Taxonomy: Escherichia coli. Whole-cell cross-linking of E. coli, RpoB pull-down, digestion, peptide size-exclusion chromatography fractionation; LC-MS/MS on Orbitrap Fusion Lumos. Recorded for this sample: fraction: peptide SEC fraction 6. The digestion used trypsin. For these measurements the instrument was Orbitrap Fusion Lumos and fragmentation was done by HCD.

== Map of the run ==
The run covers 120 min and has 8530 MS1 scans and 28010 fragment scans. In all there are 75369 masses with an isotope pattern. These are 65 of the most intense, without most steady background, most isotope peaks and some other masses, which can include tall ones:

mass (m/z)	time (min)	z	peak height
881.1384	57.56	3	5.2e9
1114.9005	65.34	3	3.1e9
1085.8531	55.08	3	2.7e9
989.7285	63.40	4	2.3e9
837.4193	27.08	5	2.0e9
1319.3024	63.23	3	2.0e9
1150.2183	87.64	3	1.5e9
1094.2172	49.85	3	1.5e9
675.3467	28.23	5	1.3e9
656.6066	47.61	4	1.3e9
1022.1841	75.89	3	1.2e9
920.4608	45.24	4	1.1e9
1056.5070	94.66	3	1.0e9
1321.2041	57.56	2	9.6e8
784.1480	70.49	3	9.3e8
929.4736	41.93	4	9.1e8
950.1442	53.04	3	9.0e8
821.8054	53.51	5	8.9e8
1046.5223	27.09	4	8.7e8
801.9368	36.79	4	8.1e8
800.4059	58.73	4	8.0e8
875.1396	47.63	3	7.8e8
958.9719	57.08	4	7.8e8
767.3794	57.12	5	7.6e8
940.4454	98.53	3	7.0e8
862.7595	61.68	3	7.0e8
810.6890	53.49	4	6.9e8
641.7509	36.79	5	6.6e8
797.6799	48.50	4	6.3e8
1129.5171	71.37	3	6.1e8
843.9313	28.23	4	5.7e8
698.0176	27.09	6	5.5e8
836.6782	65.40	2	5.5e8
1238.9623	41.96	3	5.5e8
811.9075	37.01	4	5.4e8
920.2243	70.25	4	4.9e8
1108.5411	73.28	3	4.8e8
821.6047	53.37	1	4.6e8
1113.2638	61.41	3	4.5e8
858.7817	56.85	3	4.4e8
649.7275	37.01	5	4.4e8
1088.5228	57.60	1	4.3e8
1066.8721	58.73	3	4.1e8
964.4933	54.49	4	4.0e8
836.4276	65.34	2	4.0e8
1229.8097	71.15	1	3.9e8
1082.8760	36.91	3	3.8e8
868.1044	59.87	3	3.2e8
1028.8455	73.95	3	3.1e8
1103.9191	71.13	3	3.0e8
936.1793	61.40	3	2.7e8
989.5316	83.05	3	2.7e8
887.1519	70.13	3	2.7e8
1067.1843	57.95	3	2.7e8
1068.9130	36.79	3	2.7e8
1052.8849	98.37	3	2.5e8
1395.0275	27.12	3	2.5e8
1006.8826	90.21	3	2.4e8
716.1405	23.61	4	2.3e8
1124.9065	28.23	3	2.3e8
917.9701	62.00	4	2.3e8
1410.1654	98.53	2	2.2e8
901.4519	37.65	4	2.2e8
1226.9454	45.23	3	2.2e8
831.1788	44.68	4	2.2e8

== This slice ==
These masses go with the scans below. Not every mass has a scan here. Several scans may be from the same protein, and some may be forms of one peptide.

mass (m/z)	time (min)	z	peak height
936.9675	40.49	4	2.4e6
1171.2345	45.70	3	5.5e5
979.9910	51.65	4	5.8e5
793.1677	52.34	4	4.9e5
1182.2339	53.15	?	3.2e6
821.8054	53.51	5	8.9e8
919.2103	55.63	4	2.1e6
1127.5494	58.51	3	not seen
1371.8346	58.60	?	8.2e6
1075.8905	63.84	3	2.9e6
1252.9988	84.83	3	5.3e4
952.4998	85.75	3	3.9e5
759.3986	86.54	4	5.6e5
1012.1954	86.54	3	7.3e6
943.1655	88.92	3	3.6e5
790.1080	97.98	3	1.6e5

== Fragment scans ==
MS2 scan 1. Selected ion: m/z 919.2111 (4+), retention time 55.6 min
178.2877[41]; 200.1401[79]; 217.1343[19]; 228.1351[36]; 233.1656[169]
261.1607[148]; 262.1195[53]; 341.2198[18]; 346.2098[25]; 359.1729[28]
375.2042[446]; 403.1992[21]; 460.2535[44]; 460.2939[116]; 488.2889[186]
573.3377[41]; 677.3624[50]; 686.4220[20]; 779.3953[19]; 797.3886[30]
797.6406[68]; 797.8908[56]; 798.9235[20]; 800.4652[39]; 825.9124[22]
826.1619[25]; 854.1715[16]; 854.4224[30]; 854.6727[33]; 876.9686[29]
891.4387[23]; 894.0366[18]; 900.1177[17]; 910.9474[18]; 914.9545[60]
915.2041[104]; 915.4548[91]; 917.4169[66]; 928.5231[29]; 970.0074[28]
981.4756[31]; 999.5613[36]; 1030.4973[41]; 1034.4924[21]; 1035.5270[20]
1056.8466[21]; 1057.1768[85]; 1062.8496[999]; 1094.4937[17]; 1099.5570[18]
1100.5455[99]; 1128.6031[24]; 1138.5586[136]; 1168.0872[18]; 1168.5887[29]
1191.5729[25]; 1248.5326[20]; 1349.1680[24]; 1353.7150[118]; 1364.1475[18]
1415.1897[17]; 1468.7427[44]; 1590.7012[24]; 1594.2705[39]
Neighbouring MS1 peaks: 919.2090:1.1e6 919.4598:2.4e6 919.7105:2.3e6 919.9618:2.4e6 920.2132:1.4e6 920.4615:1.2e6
Explained peaks: 346.21 y3, 460.25 y4, 573.34 y5, 686.42 y6, 800.47 y7, 928.52 y8, 999.56 y9, 1128.60 y10, 1353.72 y12, 677.36 y12^2, 1468.74 y13, 798.92 y14^2, 876.97 y16^2, 970.01 y17^2, 1035.53 y18^2, 1099.56 y19^2, 1168.09 y20^2, 1349.17 y23^2, 981.48 y25^3, 1030.50 y26^3, 1062.85 y27^3, 1100.55 y28^3, 1138.56 y29^3, 854.17 y29^4, 261.16 b2, 375.20 b3, 488.29 b4, 1034.49 b26^3, 233.17 a2, 460.29 a4, 914.95 p-NH3^4, 200.14 int(NL-CO), 228.14 int(NL), 262.12 int(FN), 341.22 int(NII), 359.17 int(PFN), 854.42 y29^4 M+1, 854.67 y29^4 M+2, 915.20 p-NH3^4 M+1, 915.45 p-NH3^4 M+2, 1168.59 y20^2 M+1
Match: LFNLPFNMNTFHQMWGVKDPQEAQNIINAQK
Probability: 0.99
Alternative assignments: none
Protein: UDP-galactopyranose mutase (glf, P37747)

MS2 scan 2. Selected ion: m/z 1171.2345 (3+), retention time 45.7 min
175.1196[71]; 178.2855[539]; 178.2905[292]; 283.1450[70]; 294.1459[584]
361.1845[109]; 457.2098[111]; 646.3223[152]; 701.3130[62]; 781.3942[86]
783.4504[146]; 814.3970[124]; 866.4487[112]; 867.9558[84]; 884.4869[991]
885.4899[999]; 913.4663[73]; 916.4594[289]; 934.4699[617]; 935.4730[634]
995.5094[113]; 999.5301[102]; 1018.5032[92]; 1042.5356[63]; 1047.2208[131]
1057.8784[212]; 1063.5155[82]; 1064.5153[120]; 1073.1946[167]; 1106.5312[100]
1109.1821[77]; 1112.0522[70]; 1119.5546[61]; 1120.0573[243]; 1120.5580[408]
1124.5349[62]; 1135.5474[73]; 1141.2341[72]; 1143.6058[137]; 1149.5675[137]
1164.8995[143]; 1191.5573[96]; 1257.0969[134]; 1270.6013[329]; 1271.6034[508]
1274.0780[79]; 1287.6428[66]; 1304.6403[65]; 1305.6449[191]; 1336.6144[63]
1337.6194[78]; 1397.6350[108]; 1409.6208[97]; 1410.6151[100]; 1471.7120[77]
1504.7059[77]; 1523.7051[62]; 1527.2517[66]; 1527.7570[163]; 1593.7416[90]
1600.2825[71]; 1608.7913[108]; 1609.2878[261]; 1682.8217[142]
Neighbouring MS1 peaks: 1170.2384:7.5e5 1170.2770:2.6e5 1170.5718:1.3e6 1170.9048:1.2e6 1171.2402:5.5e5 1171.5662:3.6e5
Explained peaks: none
Match: unknown

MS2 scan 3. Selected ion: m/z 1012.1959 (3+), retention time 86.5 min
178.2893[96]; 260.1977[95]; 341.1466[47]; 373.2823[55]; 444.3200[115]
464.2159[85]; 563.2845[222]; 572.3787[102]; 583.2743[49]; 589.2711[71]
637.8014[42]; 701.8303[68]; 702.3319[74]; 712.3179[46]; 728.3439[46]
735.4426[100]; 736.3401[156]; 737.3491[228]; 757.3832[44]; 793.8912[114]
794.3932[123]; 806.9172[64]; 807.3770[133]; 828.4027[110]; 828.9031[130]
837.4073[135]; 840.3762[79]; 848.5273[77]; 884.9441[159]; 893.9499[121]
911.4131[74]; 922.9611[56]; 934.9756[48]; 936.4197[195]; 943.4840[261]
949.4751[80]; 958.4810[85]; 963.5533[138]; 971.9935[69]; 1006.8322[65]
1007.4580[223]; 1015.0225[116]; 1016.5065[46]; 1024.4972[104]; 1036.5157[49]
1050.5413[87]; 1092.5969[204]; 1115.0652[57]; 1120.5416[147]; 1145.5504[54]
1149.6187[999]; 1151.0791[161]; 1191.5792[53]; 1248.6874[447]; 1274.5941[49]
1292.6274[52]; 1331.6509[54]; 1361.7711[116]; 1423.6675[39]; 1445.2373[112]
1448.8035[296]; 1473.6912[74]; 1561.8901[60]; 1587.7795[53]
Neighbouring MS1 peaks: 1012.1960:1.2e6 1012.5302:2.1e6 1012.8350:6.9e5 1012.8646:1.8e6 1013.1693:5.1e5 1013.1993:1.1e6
Explained peaks: 260.20 y2, 373.28 y3, 444.32 y4, 572.38 y5, 735.44 y6, 848.53 y7, 963.55 y8, 1092.60 y9, 1149.62 y10, 1248.69 y11, 1361.77 y12, 1448.80 y13, 1561.89 y14, 464.22 b4, 563.28 b5, 1016.51 b9, 1145.55 b10, 1274.59 b11, 637.80 b11^2, 701.83 b12^2, 1473.69 b13, 737.35 b13^2, 793.89 b14^2, 837.41 b15^2, 893.95 b16^2, 943.48 b17^2, 971.99 b18^2, 1036.52 b19^2, 1331.65 b24^2, 728.34 b13-H2O^2, 828.40 b15-H2O^2, 884.94 b16-H2O^2, 934.98 b17-NH3^2, 341.15 int(PEN), 583.27 int(PENLE), 712.32 int(PENLEE), 702.33 b12^2 M+1, 794.39 b14^2 M+1, 828.90 b15-H2O^2 M+1
Match: YGDKVPENLEEQAISLVGEDLYQALIK
Probability: 0.99
Alternative assignments: none
Protein: UDP-galactopyranose mutase (glf, P37747)
Apparently also in the isolation window: TKEPGAQAEPLYLDVMTALAEAFNNGER, charge 3, m/z 1012.50; its peaks: 589.27 y5, 736.34 y6, 807.38 y7, 936.42 y8, 1007.46 y9, 1120.54 y10, 1191.58 y11, 1292.63 y12, 1423.67 y13

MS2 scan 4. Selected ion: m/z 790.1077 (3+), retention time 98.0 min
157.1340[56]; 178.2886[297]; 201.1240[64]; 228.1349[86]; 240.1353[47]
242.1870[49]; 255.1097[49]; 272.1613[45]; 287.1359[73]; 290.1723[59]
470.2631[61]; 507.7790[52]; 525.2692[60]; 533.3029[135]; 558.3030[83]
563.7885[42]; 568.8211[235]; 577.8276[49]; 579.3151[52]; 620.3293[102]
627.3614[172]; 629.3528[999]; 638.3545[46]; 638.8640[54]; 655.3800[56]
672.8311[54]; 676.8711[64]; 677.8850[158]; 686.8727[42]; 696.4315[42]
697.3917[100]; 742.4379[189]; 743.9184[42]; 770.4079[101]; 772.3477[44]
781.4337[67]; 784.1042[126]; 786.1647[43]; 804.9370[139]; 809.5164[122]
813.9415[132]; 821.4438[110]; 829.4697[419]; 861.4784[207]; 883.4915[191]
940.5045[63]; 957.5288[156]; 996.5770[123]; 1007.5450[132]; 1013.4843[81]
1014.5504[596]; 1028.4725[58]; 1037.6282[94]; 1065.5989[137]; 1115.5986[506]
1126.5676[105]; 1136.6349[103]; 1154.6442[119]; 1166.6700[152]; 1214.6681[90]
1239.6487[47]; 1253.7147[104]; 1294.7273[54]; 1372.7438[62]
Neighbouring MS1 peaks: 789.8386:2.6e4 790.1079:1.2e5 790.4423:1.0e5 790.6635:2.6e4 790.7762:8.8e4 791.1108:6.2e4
Explained peaks: 290.17 y2, 629.35 y5, 742.44 y6, 829.47 y7, 957.53 y8, 1014.55 y9, 507.78 y9^2, 1115.60 y10, 558.30 y10^2, 1214.67 y11, 1372.74 y13, 686.87 y13^2, 228.13 b3, 655.38 b7, 770.41 b8, 883.49 b9, 996.58 b10, 1154.64 b12, 1253.71 b13, 272.16 y2-H2O, 940.50 y8-NH3, 470.26 y8-H2O^2, 525.27 b6-NH3, 638.35 b7-NH3, 1065.60 b11-H2O, 1136.63 b12-H2O, 784.10 p-H2O^3, 201.12 int(LS), 287.14 int(TGQ)
Match: AGVSNLLDILSAVTGQSIPELE(+14.02)K
Probability: 0.85
Alternative assignments: none
Protein: Tryptophan--tRNA ligase (trpS, P00954)

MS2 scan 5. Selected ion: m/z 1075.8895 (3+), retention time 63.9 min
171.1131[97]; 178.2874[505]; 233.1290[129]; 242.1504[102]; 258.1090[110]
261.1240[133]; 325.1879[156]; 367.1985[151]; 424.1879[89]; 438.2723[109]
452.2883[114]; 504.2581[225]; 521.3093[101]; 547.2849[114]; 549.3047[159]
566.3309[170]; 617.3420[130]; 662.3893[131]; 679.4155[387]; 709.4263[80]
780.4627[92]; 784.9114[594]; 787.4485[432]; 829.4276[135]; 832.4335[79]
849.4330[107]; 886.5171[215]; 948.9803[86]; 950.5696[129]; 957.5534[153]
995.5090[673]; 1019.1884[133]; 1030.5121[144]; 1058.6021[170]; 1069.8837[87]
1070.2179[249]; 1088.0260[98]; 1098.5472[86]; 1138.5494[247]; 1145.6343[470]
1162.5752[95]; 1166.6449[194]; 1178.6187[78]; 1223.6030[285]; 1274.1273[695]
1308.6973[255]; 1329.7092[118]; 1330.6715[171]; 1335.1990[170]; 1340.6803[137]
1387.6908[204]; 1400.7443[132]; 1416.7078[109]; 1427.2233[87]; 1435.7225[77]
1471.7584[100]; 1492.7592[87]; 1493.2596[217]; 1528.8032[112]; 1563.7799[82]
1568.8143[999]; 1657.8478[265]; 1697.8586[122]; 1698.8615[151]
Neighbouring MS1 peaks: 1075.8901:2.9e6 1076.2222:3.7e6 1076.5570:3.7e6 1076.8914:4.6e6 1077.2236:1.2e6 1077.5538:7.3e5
Explained peaks: 367.20 y3, 504.26 y4, 617.34 y5, 787.45 y7, 886.52 y8, 957.55 y9, 1058.60 y10, 1145.63 y11, 1308.70 y12, 1471.76 y13, 1568.81 y14, 784.91 y14^2, 1697.86 y15, 849.43 y15^2, 948.98 y17^2, 1030.51 y18^2, 1088.03 y19^2, 1138.55 y20^2, 1223.60 y22^2, 1274.13 y23^2, 1330.67 y24^2, 1387.69 y25^2, 1492.76 y27^2, 995.51 y27^3, 1019.19 y28^3, 171.11 b2, 242.15 b3, 452.29 b5, 566.33 b6, 679.42 b7, 780.46 b8, 950.57 b10, 1166.64 b12, 1329.71 b13, 1400.74 b14, 1528.80 b15, 1657.85 b16, 1435.72 y26-NH3^2, 549.30 b6-NH3, 662.39 b7-NH3, 1069.88 p-H2O^3, 1070.22 p-NH3^3, 233.13 int(PY-CO), 258.11 int(QE), 261.12 int(PY), 325.19 int(PLN), 424.19 int(PYY), 438.27 int(PLNI), 1493.26 y27^2 M+1, 1698.86 y15 M+1
Match: IGAPLNITGLTDYAQEPYYSTAVGLLHYGK
Probability: 0.99
Alternative assignments: none
Protein: Cell division protein FtsA (ftsA, P0ABH2)

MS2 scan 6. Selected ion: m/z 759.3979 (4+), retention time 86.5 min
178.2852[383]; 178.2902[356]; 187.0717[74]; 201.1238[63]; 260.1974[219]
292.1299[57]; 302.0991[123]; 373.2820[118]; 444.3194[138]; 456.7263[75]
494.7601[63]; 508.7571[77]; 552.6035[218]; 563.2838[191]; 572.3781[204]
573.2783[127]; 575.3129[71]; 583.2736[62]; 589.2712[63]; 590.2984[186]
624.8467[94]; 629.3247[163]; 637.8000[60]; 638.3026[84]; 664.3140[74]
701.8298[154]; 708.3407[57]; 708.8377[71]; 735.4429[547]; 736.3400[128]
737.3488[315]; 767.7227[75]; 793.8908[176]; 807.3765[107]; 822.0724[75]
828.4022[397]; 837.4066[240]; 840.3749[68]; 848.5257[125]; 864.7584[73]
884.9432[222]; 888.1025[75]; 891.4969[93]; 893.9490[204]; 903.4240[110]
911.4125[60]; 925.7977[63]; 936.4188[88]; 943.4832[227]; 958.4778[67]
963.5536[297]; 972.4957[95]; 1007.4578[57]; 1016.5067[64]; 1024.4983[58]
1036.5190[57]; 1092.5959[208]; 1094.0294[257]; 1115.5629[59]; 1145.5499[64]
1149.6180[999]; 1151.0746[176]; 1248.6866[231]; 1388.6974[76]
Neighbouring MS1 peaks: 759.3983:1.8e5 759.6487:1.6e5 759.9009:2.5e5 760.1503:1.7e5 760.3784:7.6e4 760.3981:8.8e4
Same neutral mass as scan 3, in a different charge state and at about the same time. Shared peaks include that scan's y4, y5, y6, y7, y8, y9, y10 and y11.
Explained peaks: 260.20 y2, 373.28 y3, 444.32 y4, 572.38 y5, 735.44 y6, 848.53 y7, 963.55 y8, 1092.60 y9, 1149.62 y10, 575.31 y10^2, 1248.69 y11, 624.85 y11^2, 563.28 b5, 903.42 b8, 1016.51 b9, 508.76 b9^2, 1145.55 b10, 573.28 b10^2, 637.80 b11^2, 701.83 b12^2, 737.35 b13^2, 793.89 b14^2, 837.41 b15^2, 893.95 b16^2, 943.48 b17^2, 1036.52 b19^2, 1094.03 b20^2, 828.40 b15-H2O^2, 884.94 b16-H2O^2, 187.07 int(GE), 201.12 int(IS), 292.13 int(YQ), 302.10 int(GED), 583.27 int(PENLE), 638.30 b11^2 M+1
Match: YGDKVPENLEEQAISLVGEDLYQALIK
Probability: 0.99
Alternative assignments: none
Protein: UDP-galactopyranose mutase (glf, P37747)

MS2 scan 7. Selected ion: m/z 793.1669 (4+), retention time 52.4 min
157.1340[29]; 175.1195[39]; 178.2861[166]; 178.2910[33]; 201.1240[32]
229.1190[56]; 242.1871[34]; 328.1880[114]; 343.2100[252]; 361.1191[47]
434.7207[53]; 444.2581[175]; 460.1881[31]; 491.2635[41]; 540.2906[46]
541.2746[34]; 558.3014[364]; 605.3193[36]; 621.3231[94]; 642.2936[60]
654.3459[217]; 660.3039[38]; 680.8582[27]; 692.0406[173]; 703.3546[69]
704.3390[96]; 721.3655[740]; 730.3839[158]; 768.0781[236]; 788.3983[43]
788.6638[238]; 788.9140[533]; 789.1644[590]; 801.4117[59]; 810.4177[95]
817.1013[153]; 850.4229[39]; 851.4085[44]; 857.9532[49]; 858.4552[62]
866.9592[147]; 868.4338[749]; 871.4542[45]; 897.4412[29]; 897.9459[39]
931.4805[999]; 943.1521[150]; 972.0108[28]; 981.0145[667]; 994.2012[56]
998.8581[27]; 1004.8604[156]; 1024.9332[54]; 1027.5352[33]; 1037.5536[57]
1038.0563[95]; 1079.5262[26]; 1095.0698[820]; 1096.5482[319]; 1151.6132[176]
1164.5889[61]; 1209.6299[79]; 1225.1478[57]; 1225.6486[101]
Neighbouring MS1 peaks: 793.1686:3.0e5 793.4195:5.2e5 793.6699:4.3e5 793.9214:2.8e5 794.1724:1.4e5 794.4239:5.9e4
Explained peaks: 175.12 y1, 343.21 y3, 444.26 y4, 558.30 y5, 721.37 y6, 868.43 y7, 434.72 y7^2, 491.26 y8^2, 1096.55 y9, 1209.63 y10, 605.32 y10^2, 361.12 b3, 460.19 b4, 660.30 b6, 788.40 b7, 1027.54 b10, 1164.59 b11, 680.86 b13^2, 810.42 b16^2, 866.96 b17^2, 931.48 b18^2, 621.32 b18^3, 981.01 b19^2, 654.35 b19^3, 1037.55 b20^2, 692.04 b20^3, 1095.07 b21^2, 730.38 b21^3, 1151.61 b22^2, 768.08 b22^3, 1225.15 b23^2, 817.10 b23^3, 871.45 b24^3, 943.15 b26^3, 540.29 y5-H2O, 541.27 y5-NH3, 703.35 y6-H2O, 704.34 y6-NH3, 850.42 y7-H2O, 851.41 y7-NH3, 1079.53 y9-NH3, 642.29 b6-H2O, 801.41 b16-H2O^2, 857.95 b17-H2O^2, 972.01 b19-H2O^2, 788.66 p-H2O^4, 788.91 p-NH3^4, 201.12 int(VT), 229.12 int(EV), 328.19 int(VLD), 789.16 p-NH3^4 M+1, 858.46 b17-H2O^2 M+1, 1038.06 b20^2 M+1, 1225.65 b23^2 M+1
Match: DMNVTVKPAAHPVGTTLEVLDLFYNTPAR
Probability: 0.99
Alternative assignments: none
Protein: DNA mismatch repair protein MutL (mutL, P23367)

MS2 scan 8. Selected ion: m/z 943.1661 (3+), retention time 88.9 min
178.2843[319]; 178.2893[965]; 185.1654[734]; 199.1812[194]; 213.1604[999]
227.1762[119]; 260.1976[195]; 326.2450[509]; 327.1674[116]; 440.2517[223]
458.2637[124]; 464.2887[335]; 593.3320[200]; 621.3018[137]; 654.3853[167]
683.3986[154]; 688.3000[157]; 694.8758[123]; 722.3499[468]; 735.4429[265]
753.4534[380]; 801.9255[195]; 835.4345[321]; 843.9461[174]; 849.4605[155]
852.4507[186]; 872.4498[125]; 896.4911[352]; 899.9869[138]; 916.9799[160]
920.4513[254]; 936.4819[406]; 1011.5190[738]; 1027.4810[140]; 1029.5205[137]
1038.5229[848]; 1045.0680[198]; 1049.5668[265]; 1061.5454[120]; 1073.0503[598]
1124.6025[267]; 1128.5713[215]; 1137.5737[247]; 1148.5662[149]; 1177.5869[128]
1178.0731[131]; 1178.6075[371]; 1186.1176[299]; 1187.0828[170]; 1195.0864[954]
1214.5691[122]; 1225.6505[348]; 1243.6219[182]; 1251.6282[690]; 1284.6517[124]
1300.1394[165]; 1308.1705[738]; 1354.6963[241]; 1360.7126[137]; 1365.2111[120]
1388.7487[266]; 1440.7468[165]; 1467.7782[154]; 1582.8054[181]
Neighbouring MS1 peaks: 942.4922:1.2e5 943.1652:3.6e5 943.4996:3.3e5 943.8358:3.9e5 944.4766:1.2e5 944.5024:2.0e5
Explained peaks: 260.20 y2, 464.29 y4, 593.33 y5, 896.49 y7, 1011.52 y8, 1124.60 y9, 1225.65 y10, 1354.70 y11, 1467.78 y12, 1582.81 y13, 916.98 y15^2, 1073.05 y18^2, 1137.57 y19^2, 1195.09 y20^2, 1251.63 y21^2, 1308.17 y22^2, 872.45 y22^3, 213.16 b2, 326.25 b3, 683.40 b6, 1360.71 b12, 801.93 b14^2, 852.45 b15^2, 1061.55 b18^2, 1284.65 b22^2, 1128.57 y19-H2O^2, 899.99 b16-H2O^2, 185.17 a2, 199.18 int(LL-CO), 227.18 int(LL)
Match: VLLLDEPTNHLDIETIDW(+3.99)LEGFLK
Probability: 0.90
Alternative assignments: none
Protein: ATP-binding protein Uup (uup, P43672)

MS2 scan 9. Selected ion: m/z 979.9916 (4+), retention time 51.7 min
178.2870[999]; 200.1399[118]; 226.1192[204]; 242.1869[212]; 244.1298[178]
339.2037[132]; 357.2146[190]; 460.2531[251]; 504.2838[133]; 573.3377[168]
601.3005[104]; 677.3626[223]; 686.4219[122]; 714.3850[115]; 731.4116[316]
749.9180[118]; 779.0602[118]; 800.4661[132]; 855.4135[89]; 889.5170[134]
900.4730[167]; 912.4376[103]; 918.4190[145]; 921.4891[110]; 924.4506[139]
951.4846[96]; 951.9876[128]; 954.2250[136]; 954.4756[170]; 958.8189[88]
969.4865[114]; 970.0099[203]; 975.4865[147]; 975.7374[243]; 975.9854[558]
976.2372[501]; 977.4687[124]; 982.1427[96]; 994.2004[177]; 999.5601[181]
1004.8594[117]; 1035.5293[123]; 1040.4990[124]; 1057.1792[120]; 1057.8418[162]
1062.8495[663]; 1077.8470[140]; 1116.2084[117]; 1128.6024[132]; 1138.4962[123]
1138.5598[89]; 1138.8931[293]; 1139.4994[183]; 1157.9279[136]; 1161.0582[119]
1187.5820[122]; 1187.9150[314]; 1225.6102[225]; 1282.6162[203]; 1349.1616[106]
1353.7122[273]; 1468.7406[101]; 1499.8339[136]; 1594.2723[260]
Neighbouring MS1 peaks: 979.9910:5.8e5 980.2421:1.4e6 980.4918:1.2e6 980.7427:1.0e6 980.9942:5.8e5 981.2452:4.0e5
Against scan 1, this peptide measures about 243.12 Da heavier. Shared peaks include that scan's y12, y12^2, y13, y17^2, y18^2, y23^2, y27^3 and y29^3. Moved by the same mass: that scan's b2 to 504.28 (b4 here), b4 to 731.41 (b6 here).
Explained peaks: 460.25 y4, 573.34 y5, 686.42 y6, 800.47 y7, 999.56 y9, 1128.60 y10, 1353.71 y12, 677.36 y12^2, 1468.74 y13, 970.01 y17^2, 1035.53 y18^2, 779.06 y20^3, 1349.16 y23^2, 1062.85 y27^3, 1138.56 y29^3, 1187.58 y30^3, 244.13 b2, 357.21 b3, 504.28 b4, 731.41 b6, 924.45 b15^2, 1161.06 b19^2, 1282.62 b21^2, 855.41 b21^3, 1077.85 b27^3, 226.12 b2-H2O, 339.20 b3-H2O, 601.30 b5-NH3, 714.39 b6-NH3, 975.49 p-H2O^4, 975.74 p-NH3^4, 242.19 int(KL), 975.99 p-NH3^4 M+1, 976.24 p-NH3^4 M+2, 1138.89 y29^3 M+1, 1187.92 y30^3 M+1
Match: DKLFNLPFNMNTFHQMWGVKDPQEAQNIINAQK
Probability: 0.99
Alternative assignments: none
Protein: UDP-galactopyranose mutase (glf, P37747)

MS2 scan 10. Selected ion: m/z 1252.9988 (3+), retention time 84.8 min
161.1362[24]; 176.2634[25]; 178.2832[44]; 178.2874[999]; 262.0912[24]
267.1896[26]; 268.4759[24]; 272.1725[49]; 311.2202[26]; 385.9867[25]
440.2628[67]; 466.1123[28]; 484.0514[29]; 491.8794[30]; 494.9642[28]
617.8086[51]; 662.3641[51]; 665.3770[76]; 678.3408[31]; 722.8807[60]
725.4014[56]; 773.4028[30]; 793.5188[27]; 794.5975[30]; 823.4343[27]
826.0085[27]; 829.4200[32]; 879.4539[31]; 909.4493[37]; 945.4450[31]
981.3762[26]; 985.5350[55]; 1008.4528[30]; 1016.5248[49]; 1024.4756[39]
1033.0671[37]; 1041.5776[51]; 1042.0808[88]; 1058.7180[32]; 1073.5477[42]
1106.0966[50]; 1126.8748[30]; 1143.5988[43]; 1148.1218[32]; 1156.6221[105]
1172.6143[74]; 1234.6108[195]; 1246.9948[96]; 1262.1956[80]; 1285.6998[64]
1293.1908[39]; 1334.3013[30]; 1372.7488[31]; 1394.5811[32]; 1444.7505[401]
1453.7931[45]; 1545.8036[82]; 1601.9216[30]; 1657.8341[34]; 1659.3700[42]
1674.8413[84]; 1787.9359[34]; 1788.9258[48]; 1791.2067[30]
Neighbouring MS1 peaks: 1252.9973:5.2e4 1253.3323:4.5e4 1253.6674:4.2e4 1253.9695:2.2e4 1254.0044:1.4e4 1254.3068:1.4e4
Explained peaks: 272.17 y2, 440.26 y4, 665.38 y6, 909.45 y8, 1024.48 y9, 1234.61 y11, 617.81 y11^2, 1444.75 y13, 722.88 y13^2, 1545.80 y14, 773.40 y14^2, 1674.84 y15, 1787.94 y16, 725.40 b6, 1016.52 b8, 1073.55 b9, 1172.61 b10, 1285.70 b11, 1041.58 b18^2, 1106.10 b19^2, 1156.62 b20^2, 1453.79 b13-H2O, 1033.07 b18-NH3^2, 1246.99 p-NH3^3, 1042.08 b18^2 M+1, 1788.93 y16 M+1
Match: LVHDFIYQGVLSVLQQQLETPLPLDDEPQPAPR picked at isotope +1
Probability: 0.90
Alternative assignments: none
Protein: DNA mismatch repair protein MutL (mutL, P23367)

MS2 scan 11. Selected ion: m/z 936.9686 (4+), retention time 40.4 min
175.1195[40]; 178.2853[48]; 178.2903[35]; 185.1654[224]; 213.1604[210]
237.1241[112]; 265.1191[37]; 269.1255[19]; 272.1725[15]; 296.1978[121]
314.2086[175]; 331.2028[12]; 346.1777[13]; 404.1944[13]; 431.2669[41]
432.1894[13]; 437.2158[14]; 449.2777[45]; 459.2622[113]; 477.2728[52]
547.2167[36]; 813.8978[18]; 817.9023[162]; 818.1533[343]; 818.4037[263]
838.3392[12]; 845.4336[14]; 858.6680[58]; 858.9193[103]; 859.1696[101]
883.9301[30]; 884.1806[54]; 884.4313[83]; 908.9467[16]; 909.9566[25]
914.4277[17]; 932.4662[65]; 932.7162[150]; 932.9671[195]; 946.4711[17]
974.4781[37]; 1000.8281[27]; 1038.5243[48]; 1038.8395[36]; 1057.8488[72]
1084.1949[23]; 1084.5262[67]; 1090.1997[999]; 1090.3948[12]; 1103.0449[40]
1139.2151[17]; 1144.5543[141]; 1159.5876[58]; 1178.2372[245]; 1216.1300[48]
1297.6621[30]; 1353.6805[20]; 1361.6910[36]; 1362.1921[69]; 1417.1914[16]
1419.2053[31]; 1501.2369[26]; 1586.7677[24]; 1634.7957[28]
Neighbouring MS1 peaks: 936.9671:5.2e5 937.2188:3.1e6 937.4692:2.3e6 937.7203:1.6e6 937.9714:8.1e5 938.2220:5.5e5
Explained peaks: 175.12 y1, 437.22 y3, 845.43 y14^2, 909.96 y15^2, 974.48 y16^2, 1038.52 y17^2, 1103.04 y18^2, 1159.59 y19^2, 1216.13 y20^2, 1297.66 y21^2, 1361.69 y22^2, 1419.21 y23^2, 946.47 y23^3, 1000.83 y24^3, 1038.84 y25^3, 1057.85 y26^3, 1634.80 y27^2, 1090.20 y27^3, 1144.55 y28^3, 858.67 y28^4, 1178.24 y29^3, 883.93 y29^4, 213.16 b2, 314.21 b3, 477.27 b4, 296.20 b3-H2O, 459.26 b4-H2O, 185.17 a2, 449.28 a4, 932.47 p-H2O^4, 932.72 p-NH3^4, 237.12 int(TY-CO), 265.12 int(TY), 269.13 int(PGN), 432.19 int(YPGN), 547.22 int(PGNYD), 858.92 y28^4 M+1, 859.17 y28^4 M+2, 884.18 y29^4 M+1, 884.43 y29^4 M+2, 932.97 p-NH3^4 M+1, 1362.19 y22^2 M+1
Match: LVTYPGNYDQYLLEKEEALRVEELQNAEFDR
Probability: 0.99
Alternative assignments: none
Protein: ATP-binding protein Uup (uup, P43672)

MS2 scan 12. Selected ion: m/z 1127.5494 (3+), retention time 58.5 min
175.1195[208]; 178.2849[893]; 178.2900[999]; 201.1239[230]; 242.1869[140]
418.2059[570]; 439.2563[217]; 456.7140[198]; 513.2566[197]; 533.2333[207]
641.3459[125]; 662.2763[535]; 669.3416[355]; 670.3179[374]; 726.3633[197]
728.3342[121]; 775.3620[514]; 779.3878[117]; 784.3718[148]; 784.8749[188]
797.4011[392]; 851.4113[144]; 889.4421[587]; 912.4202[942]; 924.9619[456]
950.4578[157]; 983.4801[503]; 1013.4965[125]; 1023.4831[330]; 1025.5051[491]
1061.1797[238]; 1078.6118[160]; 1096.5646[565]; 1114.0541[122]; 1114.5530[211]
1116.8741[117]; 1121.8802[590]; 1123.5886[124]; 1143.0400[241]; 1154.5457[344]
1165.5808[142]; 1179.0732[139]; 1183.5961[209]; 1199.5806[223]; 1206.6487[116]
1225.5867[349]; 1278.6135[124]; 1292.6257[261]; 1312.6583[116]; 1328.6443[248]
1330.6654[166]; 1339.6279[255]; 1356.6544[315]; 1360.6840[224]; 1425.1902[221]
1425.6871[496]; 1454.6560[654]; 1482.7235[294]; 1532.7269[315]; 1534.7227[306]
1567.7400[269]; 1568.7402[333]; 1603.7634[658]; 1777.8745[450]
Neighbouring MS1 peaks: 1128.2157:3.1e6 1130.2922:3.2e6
Explained peaks: 175.12 y1, 418.21 y3, 533.23 y4, 662.28 y5, 775.36 y6, 912.42 y7, 456.71 y7^2, 1025.51 y8, 513.26 y8^2, 1154.55 y9, 1225.59 y10, 1339.63 y11, 670.32 y11^2, 1454.66 y12, 1567.74 y13, 784.37 y13^2, 1777.87 y15, 889.44 y15^2, 924.96 y16^2, 1143.04 y20^2, 1199.58 y21^2, 1292.63 y22^2, 1356.65 y24^2, 1425.19 y25^2, 201.12 b2, 669.34 b6, 726.36 b7, 797.40 b8, 983.48 b9, 1096.56 b10, 1183.60 b11, 1330.67 b12, 1532.73 b14, 1603.76 b15, 1114.05 b21^2, 779.39 b8-H2O, 1165.58 b11-H2O, 1312.66 b12-H2O, 641.35 a6, 1121.88 p-NH3^3, 439.26 int(PLLD), 784.87 y13^2 M+1, 1114.55 b21^2 M+1, 1425.69 y25^2 M+1, 1568.74 y13 M+1
Match: SLISMHGAWLSFSDAPLLDNAELHIEDNER
Probability: 0.99
Alternative assignments: none
Protein: ATP-binding protein Uup (uup, P43672)

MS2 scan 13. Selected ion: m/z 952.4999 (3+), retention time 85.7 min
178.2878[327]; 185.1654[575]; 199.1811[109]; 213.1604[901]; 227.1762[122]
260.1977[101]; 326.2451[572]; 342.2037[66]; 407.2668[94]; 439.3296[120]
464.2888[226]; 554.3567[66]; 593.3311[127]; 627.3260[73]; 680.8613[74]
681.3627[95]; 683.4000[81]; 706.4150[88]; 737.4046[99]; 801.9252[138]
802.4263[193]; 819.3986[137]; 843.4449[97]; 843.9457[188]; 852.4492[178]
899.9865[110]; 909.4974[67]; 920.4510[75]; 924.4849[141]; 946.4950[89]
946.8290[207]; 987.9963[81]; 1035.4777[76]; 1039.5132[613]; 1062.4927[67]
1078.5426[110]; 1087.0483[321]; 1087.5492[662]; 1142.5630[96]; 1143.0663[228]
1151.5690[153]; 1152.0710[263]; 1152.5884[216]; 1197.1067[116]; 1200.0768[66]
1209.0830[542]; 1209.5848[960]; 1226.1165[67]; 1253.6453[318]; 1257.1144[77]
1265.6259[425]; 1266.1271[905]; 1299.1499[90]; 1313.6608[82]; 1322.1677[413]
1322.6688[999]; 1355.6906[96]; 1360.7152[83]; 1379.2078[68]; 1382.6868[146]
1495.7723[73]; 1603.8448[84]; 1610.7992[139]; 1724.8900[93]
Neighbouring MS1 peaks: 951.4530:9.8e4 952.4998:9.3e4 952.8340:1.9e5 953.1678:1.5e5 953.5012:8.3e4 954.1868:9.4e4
Against scan 8, the neutral mass is about 28.00 Da heavier. Shared peaks include that scan's b3, b6, b12, b14^2, b15^2, y2, y4 and y5. Moved by the same mass: that scan's y7 to 924.48, y8 to 1039.51, y9 to 1152.59, y10 to 1253.65, y11 to 1382.69.
Explained peaks: 260.20 y2, 407.27 y3, 464.29 y4, 593.33 y5, 706.42 y6, 924.48 y7, 1039.51 y8, 1152.59 y9, 1253.65 y10, 627.33 y10^2, 1382.69 y11, 1495.77 y12, 1610.80 y13, 988.00 y16^2, 1087.05 y18^2, 1151.57 y19^2, 1209.08 y20^2, 1265.63 y21^2, 1322.17 y22^2, 213.16 b2, 326.25 b3, 439.33 b4, 554.36 b5, 683.40 b6, 1360.72 b12, 680.86 b12^2, 737.40 b13^2, 801.93 b14^2, 852.45 b15^2, 1078.54 y18-NH3^2, 1142.56 y19-H2O^2, 1143.07 y19-NH3^2, 1200.08 y20-H2O^2, 1257.11 y21-NH3^2, 1313.66 y22-NH3^2, 843.44 b15-H2O^2, 899.99 b16-H2O^2, 185.17 a2, 946.50 p-H2O^3, 946.83 p-NH3^3, 199.18 int(LL-CO), 227.18 int(LL), 342.20 int(LLD), 681.36 b12^2 M+1, 802.43 b14^2 M+1, 843.95 b15-H2O^2 M+1, 1087.55 y18^2 M+1, 1152.07 y19^2 M+1, 1209.58 y20^2 M+1, 1266.13 y21^2 M+1, 1322.67 y22^2 M+1
Match: VLLLDEPTNHLDIETIDW(+31.99)LEGFLK
Probability: 0.90
Alternative assignments: none
Protein: ATP-binding protein Uup (uup, P43672)

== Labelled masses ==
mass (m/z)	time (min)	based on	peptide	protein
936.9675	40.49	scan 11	LVTYPGNYDQYLLEKEEALRVEELQNAEFDR	uup
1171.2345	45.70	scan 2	unassigned	-
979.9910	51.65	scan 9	DKLFNLPFNMNTFHQMWGVKDPQEAQNIINAQK	glf
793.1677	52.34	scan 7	DMNVTVKPAAHPVGTTLEVLDLFYNTPAR	mutL
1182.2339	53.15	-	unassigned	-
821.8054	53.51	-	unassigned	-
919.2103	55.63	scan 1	LFNLPFNMNTFHQMWGVKDPQEAQNIINAQK	glf
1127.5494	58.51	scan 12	SLISMHGAWLSFSDAPLLDNAELHIEDNER	uup
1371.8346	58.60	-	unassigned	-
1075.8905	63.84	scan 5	IGAPLNITGLTDYAQEPYYSTAVGLLHYGK	ftsA
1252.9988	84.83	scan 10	LVHDFIYQGVLSVLQQQLETPLPLDDEPQPAPR picked at isotope +1	mutL
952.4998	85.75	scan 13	VLLLDEPTNHLDIETIDW(+31.99)LEGFLK	uup
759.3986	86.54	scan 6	YGDKVPENLEEQAISLVGEDLYQALIK	glf
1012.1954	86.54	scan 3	YGDKVPENLEEQAISLVGEDLYQALIK	glf
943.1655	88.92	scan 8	VLLLDEPTNHLDIETIDW(+3.99)LEGFLK	uup
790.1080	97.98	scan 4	AGVSNLLDILSAVTGQSIPELE(+14.02)K	trpS

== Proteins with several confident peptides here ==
- Scans 1, 3, 6 and 9: 3 peptides of UDP-galactopyranose mutase (glf, P37747). These scans cover residues 88-120 and 123-149 of its 367 residues.
- Scans 7 and 10: 2 peptides of DNA mismatch repair protein MutL (mutL, P23367). These scans cover residues 129-157 and 317-349 of its 615 residues.
- Scans 8, 11, 12 and 13: 3 peptides of ATP-binding protein Uup (uup, P43672). These scans cover residues 2-31, 177-200 and 231-261 of its 635 residues.